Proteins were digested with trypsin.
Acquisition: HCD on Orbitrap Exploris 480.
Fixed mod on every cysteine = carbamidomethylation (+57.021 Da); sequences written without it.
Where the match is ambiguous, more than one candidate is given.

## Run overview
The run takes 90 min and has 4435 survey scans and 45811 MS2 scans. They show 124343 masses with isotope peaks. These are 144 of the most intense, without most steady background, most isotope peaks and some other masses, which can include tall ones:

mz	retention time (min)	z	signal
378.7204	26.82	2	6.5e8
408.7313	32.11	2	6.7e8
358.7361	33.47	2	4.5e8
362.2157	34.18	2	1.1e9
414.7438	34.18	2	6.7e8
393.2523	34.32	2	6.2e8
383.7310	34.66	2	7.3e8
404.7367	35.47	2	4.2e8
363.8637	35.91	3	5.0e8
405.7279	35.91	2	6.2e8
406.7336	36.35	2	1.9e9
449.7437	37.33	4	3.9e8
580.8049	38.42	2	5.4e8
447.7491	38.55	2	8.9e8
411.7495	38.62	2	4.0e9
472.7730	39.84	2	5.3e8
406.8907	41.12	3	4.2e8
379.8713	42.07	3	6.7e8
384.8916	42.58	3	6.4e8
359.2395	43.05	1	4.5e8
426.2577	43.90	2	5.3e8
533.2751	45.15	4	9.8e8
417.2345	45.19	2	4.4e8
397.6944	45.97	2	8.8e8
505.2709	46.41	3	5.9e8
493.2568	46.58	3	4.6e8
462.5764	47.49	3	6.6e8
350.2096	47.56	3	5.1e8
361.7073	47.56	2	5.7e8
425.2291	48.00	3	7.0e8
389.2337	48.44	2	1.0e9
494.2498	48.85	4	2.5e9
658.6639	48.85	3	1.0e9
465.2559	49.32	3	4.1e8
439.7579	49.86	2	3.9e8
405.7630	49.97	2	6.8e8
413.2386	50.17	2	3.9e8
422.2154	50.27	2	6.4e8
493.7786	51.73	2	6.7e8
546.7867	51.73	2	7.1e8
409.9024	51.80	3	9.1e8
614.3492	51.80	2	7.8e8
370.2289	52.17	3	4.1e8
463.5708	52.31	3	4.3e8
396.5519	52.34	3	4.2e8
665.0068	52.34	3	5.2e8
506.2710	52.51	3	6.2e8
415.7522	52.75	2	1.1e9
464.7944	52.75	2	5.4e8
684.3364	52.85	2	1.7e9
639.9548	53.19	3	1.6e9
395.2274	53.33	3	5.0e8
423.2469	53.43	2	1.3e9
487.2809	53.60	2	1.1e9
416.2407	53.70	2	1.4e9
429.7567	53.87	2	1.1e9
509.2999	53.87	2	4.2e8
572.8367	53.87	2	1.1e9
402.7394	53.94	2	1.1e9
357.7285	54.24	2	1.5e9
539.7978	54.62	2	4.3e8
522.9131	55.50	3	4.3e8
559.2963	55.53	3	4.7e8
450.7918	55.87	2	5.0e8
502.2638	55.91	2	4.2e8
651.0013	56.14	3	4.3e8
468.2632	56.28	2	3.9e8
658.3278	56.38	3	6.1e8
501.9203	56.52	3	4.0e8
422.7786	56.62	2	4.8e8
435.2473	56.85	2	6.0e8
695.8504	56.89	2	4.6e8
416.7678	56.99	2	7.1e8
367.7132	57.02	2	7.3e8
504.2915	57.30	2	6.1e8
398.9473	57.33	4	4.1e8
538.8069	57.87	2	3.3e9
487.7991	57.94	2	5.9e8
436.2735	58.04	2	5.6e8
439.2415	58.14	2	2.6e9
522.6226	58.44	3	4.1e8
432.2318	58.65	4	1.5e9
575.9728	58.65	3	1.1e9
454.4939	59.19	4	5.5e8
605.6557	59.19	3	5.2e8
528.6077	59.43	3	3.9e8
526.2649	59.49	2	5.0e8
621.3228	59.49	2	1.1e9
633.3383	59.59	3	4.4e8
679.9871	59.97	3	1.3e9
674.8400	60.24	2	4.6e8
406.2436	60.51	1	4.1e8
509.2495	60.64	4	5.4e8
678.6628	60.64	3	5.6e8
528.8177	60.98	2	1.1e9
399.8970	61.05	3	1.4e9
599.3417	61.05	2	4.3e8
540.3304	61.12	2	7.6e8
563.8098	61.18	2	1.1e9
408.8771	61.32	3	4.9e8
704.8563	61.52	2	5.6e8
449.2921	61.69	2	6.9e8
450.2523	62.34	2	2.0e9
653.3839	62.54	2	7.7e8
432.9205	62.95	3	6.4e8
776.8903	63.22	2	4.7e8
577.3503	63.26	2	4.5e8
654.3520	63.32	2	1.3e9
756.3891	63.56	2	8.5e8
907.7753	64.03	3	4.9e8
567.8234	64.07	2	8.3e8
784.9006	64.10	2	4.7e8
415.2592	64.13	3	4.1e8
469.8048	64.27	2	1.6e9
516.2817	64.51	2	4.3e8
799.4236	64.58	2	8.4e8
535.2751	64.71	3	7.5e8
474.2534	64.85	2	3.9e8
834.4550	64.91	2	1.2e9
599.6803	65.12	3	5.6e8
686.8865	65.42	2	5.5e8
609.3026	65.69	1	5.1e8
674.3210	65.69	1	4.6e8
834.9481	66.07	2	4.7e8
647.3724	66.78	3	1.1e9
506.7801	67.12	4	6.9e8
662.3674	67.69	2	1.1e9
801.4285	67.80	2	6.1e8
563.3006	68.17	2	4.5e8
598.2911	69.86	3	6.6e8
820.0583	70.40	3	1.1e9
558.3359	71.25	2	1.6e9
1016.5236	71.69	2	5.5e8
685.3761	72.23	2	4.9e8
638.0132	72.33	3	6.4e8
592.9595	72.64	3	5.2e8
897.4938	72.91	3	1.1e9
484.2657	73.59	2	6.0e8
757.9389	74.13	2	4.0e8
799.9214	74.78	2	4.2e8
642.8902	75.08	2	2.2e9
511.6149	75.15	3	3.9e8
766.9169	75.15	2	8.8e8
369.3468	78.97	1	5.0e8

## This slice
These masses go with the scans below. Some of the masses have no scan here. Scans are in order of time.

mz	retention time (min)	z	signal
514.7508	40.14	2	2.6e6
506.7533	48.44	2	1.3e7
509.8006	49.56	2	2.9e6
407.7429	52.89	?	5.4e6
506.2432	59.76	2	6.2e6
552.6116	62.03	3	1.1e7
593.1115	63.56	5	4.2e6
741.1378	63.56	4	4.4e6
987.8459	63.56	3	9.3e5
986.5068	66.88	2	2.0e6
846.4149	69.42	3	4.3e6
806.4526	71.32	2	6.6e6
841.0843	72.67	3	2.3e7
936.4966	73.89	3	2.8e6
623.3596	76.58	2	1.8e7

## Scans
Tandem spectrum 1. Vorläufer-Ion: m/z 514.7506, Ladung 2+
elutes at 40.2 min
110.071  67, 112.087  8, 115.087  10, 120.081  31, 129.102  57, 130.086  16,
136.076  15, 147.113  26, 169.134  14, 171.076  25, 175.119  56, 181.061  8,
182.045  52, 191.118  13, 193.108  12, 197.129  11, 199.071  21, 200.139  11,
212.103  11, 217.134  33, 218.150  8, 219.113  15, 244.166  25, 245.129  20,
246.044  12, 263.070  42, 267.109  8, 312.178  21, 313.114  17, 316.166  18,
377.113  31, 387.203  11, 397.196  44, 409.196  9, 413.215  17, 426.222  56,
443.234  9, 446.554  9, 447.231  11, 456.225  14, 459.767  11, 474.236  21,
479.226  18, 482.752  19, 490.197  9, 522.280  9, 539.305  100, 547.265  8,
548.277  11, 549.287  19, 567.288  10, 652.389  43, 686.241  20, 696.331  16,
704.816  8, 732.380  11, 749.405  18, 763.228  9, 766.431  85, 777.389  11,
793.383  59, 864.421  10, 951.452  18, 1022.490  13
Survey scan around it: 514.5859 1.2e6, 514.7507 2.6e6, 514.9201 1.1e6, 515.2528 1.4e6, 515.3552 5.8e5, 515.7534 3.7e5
Shortlist:
  DM(+15.99)NLLNHR - 99%
Assignments: 110.071 is imm H | 112.087 is imm R-NH3 | 175.119 is y1 | 199.071 is b2-CH4SO | 263.070 is b2 | 312.178 is y2 | 313.114 is b3-CH4SO | 377.113 is b3 | 409.196 is y3-NH3 | 426.222 is y3 | 482.752 is prec-CH4SO++ | 490.197 is b4 | 522.280 is y4-NH3 | 539.305 is y4 | 652.389 is y5 | 749.405 is y6-NH3 | 766.431 is y6

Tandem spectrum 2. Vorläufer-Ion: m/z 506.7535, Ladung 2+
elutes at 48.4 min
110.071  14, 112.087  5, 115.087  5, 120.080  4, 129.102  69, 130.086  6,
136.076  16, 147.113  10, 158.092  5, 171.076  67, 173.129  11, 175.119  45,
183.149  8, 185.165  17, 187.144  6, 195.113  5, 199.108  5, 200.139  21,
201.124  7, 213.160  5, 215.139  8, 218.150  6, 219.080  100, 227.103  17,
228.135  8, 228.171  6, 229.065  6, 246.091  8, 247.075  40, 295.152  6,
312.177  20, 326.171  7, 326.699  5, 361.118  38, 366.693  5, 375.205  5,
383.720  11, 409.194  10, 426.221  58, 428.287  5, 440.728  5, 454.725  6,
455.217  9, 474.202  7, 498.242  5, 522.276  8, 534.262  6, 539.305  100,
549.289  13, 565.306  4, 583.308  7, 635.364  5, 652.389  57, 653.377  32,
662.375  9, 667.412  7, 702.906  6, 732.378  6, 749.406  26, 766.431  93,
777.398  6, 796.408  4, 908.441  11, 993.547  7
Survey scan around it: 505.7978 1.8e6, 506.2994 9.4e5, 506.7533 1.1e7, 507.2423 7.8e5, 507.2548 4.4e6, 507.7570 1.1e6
Against scan 1, the neutral mass is about 15.99 Da lighter. Recurring here: that scan's y1, y2, y3, y4, y5 and y6. Moved by the same mass: scan 1's b2 to 247.075, b3 to 361.118, b4 to 474.202.
Shortlist:
  DMNLLNHR - 99%
Assignments: 110.071 is imm H | 112.087 is imm R-NH3 | 158.092 is y1-NH3 | 175.119 is y1 | 200.139 is internal NL-CO | 219.080 is a2 | 228.135 is internal NL | 229.065 is b2-H2O | 246.091 is internal MN | 247.075 is b2 | 295.152 is y2-NH3 | 312.177 is y2 | 326.699 is y5++ | 361.118 is b3 | 375.205 is y6-NH3++ | 383.720 is y6++ | 409.194 is y3-NH3 | 426.221 is y3 | 440.728 is y7-NH3++ | 474.202 is b4 | 498.242 is prec-NH3++ | 522.276 is y4-NH3 | 539.305 is y4 | 635.364 is y5-NH3 | 652.389 is y5 | 749.406 is y6-NH3 | 766.431 is y6

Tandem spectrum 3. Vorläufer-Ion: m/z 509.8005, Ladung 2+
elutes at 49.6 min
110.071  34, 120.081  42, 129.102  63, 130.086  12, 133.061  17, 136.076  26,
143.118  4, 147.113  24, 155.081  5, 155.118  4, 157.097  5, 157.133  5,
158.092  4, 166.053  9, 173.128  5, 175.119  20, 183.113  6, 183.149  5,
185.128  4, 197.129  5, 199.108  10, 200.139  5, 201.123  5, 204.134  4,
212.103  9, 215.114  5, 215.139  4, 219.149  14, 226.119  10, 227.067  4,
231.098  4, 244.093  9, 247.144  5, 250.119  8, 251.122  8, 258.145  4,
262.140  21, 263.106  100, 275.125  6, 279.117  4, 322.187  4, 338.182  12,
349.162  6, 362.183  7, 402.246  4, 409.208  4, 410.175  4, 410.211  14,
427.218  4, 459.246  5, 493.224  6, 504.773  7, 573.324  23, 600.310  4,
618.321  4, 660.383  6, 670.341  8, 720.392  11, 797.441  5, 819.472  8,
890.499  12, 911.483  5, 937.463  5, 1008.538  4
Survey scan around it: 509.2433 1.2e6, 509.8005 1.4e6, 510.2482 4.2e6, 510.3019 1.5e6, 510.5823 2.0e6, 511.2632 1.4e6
Shortlist:
  KAVFDITPK - 99%
Assignments: 120.081 is imm F | 129.102 is y1-H2O | 130.086 is y1-NH3 | 147.113 is y1 | 183.113 is b2-NH3 | 200.139 is b2 | 427.218 is internal DITP | 573.324 is y5 | 720.392 is y6 | 890.499 is y8

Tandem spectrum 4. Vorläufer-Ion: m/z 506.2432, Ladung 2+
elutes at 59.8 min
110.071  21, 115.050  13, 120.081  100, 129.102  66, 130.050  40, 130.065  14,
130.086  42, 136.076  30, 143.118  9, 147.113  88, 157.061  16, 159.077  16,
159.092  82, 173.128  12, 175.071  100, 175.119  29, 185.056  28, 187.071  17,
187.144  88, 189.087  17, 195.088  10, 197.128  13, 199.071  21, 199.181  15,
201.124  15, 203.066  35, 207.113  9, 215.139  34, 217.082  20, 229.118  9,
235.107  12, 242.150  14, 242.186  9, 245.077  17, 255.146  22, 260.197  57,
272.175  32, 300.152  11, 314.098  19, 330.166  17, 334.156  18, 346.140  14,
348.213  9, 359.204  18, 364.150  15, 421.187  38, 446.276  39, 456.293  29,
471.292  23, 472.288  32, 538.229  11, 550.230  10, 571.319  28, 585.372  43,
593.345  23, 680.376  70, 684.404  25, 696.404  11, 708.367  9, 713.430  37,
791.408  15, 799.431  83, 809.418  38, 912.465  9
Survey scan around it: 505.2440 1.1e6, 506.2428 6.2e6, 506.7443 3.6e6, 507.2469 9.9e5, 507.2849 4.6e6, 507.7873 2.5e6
Shortlist:
  DSESFWIK - 99%
Assignments: 120.081 is imm F | 129.102 is y1-H2O | 130.086 is y1-NH3 | 147.113 is y1 | 159.092 is imm W | 175.071 is a2 | 185.056 is b2-H2O | 203.066 is b2 | 242.186 is y2-H2O | 260.197 is y2 | 314.098 is b3-H2O | 346.140 is internal ESF-H2O | 364.150 is internal ESF | 421.187 is internal SFW | 446.276 is y3 | 550.230 is internal ESFW | 593.345 is y4 | 680.376 is y5 | 791.408 is y6-H2O | 809.418 is y6
Likely co-fragmented peptide: DALQLISPR [z=2] - 175.119 is y1 | 187.071 is b2 | 359.204 is y3 | 472.288 is y4 | 585.372 is y5 | 713.430 is y6

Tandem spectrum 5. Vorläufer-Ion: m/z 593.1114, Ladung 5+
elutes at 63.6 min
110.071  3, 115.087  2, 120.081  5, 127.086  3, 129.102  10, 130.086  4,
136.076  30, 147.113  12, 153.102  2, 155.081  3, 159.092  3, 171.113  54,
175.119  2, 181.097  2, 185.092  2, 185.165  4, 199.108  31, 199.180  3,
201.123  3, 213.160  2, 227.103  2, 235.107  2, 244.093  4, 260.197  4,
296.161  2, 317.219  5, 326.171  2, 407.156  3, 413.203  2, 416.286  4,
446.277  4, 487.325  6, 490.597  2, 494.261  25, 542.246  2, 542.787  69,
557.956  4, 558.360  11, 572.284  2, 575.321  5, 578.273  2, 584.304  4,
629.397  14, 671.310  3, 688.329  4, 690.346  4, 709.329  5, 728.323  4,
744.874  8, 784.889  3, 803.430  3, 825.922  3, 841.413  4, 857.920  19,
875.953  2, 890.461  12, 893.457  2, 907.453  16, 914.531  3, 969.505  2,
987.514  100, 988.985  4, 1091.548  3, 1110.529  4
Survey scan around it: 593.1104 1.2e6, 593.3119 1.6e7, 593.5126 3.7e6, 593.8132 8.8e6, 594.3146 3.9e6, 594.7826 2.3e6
Shortlist:
  ILQM(+15.99)HANHREEIPEVYAGDIAAAVGLK - 99%
Assignments: 110.071 is imm H | 129.102 is y1-H2O | 130.086 is y1-NH3 | 136.076 is imm Y | 147.113 is y1 | 199.180 is a2 | 244.093 is internal AGD | 260.197 is y2 | 317.219 is y3 | 326.171 is internal PEV | 407.156 is internal YAGD | 416.286 is y4 | 487.325 is y5 | 558.360 is y6 | 572.284 is b14+++ | 629.397 is y7 | 688.329 is b11++ | 744.874 is b12++ | 784.889 is b13-NH3++ | 857.920 is b14++ | 907.453 is b15++ | 914.531 is y10 | 988.985 is b16++ | 1110.529 is b19++
Likely co-fragmented peptide: TPPSIDEWLK [z=2] - 199.108 is b2 | 296.161 is b3 | 446.277 is y3 | 575.321 is y4 | 690.346 is y5 | 803.430 is y6 | 890.461 is y7 | 987.514 is y8

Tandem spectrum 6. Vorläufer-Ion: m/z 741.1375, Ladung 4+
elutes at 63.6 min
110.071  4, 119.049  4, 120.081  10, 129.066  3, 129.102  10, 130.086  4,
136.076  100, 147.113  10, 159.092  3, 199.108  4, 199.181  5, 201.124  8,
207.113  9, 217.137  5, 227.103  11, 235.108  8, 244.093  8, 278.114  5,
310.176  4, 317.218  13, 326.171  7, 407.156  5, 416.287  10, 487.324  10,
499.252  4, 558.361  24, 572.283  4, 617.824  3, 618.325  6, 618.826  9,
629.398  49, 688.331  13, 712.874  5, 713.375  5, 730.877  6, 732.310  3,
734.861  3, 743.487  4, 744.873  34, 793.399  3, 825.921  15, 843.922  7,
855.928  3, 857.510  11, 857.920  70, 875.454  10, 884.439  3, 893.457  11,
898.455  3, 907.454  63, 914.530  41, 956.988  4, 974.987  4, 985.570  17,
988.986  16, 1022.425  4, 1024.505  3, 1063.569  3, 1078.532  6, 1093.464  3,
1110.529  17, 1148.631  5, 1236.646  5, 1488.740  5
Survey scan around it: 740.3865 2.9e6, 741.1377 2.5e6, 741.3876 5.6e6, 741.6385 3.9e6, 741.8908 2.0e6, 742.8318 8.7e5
Same neutral mass as scan 5, at another charge and at about the same time. Recurring here: that scan's b19++, y1, y3, y4, y5, y6, y7 and y10.
Shortlist:
  ILQM(+15.99)HANHREEIPEVYAGDIAAAVGLK - 99%
Assignments: 110.071 is imm H | 129.066 is internal AG | 129.102 is y1-H2O | 130.086 is y1-NH3 | 136.076 is imm Y | 147.113 is y1 | 199.108 is internal PE-CO | 199.181 is a2 | 207.113 is internal YA-CO | 227.103 is internal PE | 235.108 is internal YA | 244.093 is internal AGD | 317.218 is y3 | 326.171 is internal PEV | 407.156 is internal YAGD | 416.287 is y4 | 487.324 is y5 | 558.361 is y6 | 572.283 is b14+++ | 629.398 is y7 | 688.331 is b11++ | 713.375 is y20+++ | 744.873 is b12++ | 793.399 is b13++ | 857.510 is y9 | 857.920 is b14++ | 898.455 is b15-H2O++ | 907.454 is b15++ | 914.530 is y10 | 985.570 is y11 | 988.986 is b16++ | 1024.505 is b17++ | 1110.529 is b19++ | 1148.631 is y12 | 1488.740 is b12

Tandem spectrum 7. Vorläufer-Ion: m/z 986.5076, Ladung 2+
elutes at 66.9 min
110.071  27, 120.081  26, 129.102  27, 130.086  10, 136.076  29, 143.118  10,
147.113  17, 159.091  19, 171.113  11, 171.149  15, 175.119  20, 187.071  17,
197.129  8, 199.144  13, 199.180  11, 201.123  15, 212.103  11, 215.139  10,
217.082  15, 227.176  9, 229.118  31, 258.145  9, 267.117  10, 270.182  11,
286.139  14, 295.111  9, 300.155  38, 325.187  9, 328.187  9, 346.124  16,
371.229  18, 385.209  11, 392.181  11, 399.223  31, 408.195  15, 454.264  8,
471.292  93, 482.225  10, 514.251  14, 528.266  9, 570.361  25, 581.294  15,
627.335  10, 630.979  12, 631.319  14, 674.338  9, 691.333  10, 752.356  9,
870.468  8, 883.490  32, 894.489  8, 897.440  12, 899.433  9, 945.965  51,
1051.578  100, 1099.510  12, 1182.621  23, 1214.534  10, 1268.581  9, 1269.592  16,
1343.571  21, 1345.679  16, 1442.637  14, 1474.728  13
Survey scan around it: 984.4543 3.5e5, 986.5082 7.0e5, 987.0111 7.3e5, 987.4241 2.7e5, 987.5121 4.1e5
Shortlist:
  LDAVVEYMPAPTDVPNIK - 99%
Assignments: 129.102 is y1-H2O | 130.086 is y1-NH3 | 136.076 is imm Y | 143.118 is internal AV-CO | 147.113 is y1 | 171.113 is internal AV | 171.149 is internal VV-CO | 187.071 is internal DA | 197.129 is internal VP | 199.144 is internal VV | 201.123 is a2 | 212.103 is internal PN | 217.082 is internal TD | 229.118 is b2 | 267.117 is internal YM-CO | 270.182 is internal AVV | 286.139 is internal DAV | 295.111 is internal YM | 300.155 is b3 | 325.187 is internal PNI | 328.187 is internal VVE | 371.229 is a4 | 385.209 is internal DAVV | 392.181 is internal VEY | 399.223 is b4 | 454.264 is y4-NH3 | 471.292 is y4 | 482.225 is internal PAPTD | 570.361 is y5 | 581.294 is internal PAPTDV | 627.335 is b6 | 883.490 is y8 | 1051.578 is y10 | 1182.621 is y11 | 1345.679 is y12 | 1474.728 is y13

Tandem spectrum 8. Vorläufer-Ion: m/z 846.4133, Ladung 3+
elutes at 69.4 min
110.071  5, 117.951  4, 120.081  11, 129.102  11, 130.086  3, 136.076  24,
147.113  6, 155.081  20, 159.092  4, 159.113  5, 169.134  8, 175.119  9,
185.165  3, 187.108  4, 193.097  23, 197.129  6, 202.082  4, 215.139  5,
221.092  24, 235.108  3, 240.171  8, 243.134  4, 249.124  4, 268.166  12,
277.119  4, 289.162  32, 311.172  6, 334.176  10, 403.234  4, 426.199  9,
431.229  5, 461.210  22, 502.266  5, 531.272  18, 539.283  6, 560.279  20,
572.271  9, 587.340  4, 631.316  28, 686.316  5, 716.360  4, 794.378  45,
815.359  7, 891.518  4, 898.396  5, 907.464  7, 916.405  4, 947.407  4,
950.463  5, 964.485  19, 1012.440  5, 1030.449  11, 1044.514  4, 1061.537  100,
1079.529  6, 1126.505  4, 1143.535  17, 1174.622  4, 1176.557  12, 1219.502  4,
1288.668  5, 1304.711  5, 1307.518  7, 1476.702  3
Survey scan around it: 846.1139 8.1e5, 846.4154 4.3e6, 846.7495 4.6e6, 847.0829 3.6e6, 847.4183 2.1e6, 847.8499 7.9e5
Shortlist:
  GYIPVNDLM(+15.99)ETNLPGIYAVGDNR - 99%
Assignments: 136.076 is imm Y | 155.081 is internal PG | 169.134 is internal PV-CO | 175.119 is y1 | 193.097 is a2 | 197.129 is internal PV | 221.092 is b2 | 235.108 is internal YA | 268.166 is internal LPG | 289.162 is y2 | 311.172 is internal PVN | 334.176 is b3 | 403.234 is a4 | 426.199 is internal PVND | 431.229 is b4 | 461.210 is y4 | 502.266 is internal PGIYA | 531.272 is y10++ | 539.283 is internal PVNDL | 560.279 is y5 | 631.316 is y6 | 686.316 is internal PVNDLM(+15.99) | 794.378 is y7 | 907.464 is y8 | 964.485 is y9 | 1044.514 is y10-NH3 | 1061.537 is y10 | 1174.622 is y11 | 1288.668 is y12 | 1476.702 is b13

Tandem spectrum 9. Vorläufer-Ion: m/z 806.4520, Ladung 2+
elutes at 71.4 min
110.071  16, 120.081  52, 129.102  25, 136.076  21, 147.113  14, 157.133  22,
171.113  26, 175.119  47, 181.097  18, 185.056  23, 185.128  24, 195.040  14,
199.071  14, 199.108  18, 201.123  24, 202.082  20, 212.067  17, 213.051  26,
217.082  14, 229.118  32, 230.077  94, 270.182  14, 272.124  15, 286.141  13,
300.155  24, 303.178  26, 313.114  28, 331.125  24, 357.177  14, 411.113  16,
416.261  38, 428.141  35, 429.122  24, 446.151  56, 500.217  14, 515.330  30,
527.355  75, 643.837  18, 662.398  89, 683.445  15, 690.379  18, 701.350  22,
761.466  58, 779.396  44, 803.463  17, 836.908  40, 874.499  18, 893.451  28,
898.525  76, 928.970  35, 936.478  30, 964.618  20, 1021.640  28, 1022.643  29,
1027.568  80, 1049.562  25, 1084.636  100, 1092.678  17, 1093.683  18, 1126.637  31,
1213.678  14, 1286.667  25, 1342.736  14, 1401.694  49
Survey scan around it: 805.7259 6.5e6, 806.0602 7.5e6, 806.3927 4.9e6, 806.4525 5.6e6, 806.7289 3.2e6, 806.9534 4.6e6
Shortlist:
  GLVEEPLALSSVLER - 90%
Assignments: 171.113 is b2 | 175.119 is y1 | 270.182 is b3 | 690.379 is y6 | 803.463 is y7 | 874.499 is y8 | 1084.636 is y10 | 1213.678 is y11

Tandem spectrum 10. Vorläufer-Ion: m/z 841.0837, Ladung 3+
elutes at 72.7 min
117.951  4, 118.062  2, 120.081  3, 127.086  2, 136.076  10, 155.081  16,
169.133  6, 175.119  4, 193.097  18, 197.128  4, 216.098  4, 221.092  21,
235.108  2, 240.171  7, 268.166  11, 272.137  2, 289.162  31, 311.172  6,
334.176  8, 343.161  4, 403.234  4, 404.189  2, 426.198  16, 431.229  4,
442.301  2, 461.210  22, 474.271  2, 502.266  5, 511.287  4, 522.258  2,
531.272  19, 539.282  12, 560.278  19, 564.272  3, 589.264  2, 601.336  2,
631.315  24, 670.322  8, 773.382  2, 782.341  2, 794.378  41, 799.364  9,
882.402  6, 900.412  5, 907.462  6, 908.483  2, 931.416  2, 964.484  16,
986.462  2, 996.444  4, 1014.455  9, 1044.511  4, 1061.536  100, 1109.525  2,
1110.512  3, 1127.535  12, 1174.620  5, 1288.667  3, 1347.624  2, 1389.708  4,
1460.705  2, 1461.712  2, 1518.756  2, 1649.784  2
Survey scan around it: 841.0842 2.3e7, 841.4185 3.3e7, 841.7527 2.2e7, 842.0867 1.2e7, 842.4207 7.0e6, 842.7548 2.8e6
Compared with scan 8, the neutral mass is about 15.99 Da lighter. The peaks in common include that scan's y6, y7, y8, y9, y10, y10++, y11 and y12. Moved by the same mass: that scan's b13 to 1460.705.
Shortlist:
  GYIPVNDLMETNLPGIYAVGDNR - 99%
Assignments: 127.086 is internal PG-CO | 136.076 is imm Y | 155.081 is internal PG | 169.133 is internal PV-CO | 175.119 is y1 | 193.097 is a2 | 197.128 is internal PV | 216.098 is internal TN | 221.092 is b2 | 235.108 is internal YA | 268.166 is internal LPG | 272.137 is y2-NH3 | 289.162 is y2 | 311.172 is internal PVN | 334.176 is b3 | 343.161 is internal NDL | 403.234 is a4 | 404.189 is y3 | 426.198 is internal PVND | 431.229 is b4 | 461.210 is y4 | 502.266 is internal PGIYA | 531.272 is y10++ | 539.282 is internal PVNDL | 560.278 is y5 | 601.336 is internal PGIYAV | 631.315 is y6 | 670.322 is internal PVNDLM | 794.378 is y7 | 907.462 is y8 | 964.484 is y9 | 986.462 is b9-NH3 | 1044.511 is y10-NH3 | 1061.536 is y10 | 1174.620 is y11 | 1288.667 is y12 | 1347.624 is b12 | 1389.708 is y13 | 1460.705 is b13 | 1461.712 is b13 iso1 | 1518.756 is y14 | 1649.784 is y15

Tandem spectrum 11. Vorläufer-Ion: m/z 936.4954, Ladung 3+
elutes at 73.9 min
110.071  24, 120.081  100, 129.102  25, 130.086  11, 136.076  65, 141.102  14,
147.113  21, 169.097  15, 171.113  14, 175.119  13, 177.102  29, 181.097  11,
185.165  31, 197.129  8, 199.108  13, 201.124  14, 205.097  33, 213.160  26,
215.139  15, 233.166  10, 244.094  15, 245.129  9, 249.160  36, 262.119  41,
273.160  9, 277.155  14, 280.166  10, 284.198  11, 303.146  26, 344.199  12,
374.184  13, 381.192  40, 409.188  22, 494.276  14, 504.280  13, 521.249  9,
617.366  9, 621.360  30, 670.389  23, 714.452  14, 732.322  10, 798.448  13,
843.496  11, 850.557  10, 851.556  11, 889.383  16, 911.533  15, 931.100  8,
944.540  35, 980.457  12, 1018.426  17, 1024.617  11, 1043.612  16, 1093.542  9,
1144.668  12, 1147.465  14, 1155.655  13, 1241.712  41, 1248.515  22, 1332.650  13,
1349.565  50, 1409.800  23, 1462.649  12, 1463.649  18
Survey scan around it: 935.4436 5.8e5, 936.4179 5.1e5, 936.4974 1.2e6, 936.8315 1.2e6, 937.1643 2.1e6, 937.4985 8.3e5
Shortlist:
  YLSTELSDALFGTPAPTVTEANLGVIK - 45%
  YISTELSDALFGTPAPTVTEANLGVIK - 45%
The sequence fits with Ile and with Leu.
Assignments (first sequence): 120.081 is imm F | 129.102 is y1-H2O | 130.086 is y1-NH3 | 136.076 is imm Y | 147.113 is y1 | 249.160 is a2 | 277.155 is b2 | 621.360 is y12++ | 714.452 is y7 | 843.496 is y8 | 944.540 is y9 | 980.457 is b9 | 1043.612 is y10 | 1093.542 is b10 | 1144.668 is y11 | 1241.712 is y12 | 1409.800 is y14

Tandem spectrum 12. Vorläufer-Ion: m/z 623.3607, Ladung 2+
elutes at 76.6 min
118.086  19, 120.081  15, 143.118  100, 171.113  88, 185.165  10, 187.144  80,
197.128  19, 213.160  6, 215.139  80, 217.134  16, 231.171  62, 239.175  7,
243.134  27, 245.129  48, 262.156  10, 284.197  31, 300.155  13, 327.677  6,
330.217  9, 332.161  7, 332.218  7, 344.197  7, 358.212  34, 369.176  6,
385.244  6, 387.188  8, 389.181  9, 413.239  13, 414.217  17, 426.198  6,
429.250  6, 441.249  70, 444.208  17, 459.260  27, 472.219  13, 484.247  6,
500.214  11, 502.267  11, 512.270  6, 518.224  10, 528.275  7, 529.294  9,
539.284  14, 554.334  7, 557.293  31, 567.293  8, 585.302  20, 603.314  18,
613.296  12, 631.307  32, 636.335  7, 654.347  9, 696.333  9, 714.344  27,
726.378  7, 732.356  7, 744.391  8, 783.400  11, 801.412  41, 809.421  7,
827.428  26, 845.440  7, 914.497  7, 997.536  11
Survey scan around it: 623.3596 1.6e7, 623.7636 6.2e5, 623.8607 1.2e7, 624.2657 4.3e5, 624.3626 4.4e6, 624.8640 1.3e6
Shortlist:
  AVIEGSPFITLV - 99%
Assignments: 118.086 is y1 | 120.081 is imm F | 143.118 is a2 | 171.113 is b2 | 213.160 is y2-H2O | 231.171 is y2 | 284.197 is b3 | 300.155 is internal IEG | 332.161 is internal SPF | 332.218 is y3 | 358.212 is internal PFI | 385.244 is a4 | 387.188 is internal IEGS | 389.181 is internal GSPF | 413.239 is b4 | 459.260 is internal PFIT | 529.294 is a6 | 539.284 is b6-H2O | 557.293 is b6 | 636.335 is b7-H2O | 654.347 is b7 | 783.400 is b8-H2O | 801.412 is b8 | 914.497 is b9 | 997.536 is b10-H2O

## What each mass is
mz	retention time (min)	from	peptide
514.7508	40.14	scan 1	DM(+15.99)NLLNHR
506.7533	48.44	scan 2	DMNLLNHR
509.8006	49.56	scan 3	KAVFDITPK
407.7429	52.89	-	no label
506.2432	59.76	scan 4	DSESFWIK
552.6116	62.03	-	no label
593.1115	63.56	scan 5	ILQM(+15.99)HANHREEIPEVYAGDIAAAVGLK
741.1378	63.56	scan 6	ILQM(+15.99)HANHREEIPEVYAGDIAAAVGLK
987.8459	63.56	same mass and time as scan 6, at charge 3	ILQM(+15.99)HANHREEIPEVYAGDIAAAVGLK
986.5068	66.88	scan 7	LDAVVEYMPAPTDVPNIK
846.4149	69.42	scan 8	GYIPVNDLM(+15.99)ETNLPGIYAVGDNR
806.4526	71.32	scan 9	GLVEEPLALSSVLER
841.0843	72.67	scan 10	GYIPVNDLMETNLPGIYAVGDNR
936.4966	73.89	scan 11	YLSTELSDALFGTPAPTVTEANLGVIK (I or L uncertain)
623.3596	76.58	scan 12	AVIEGSPFITLV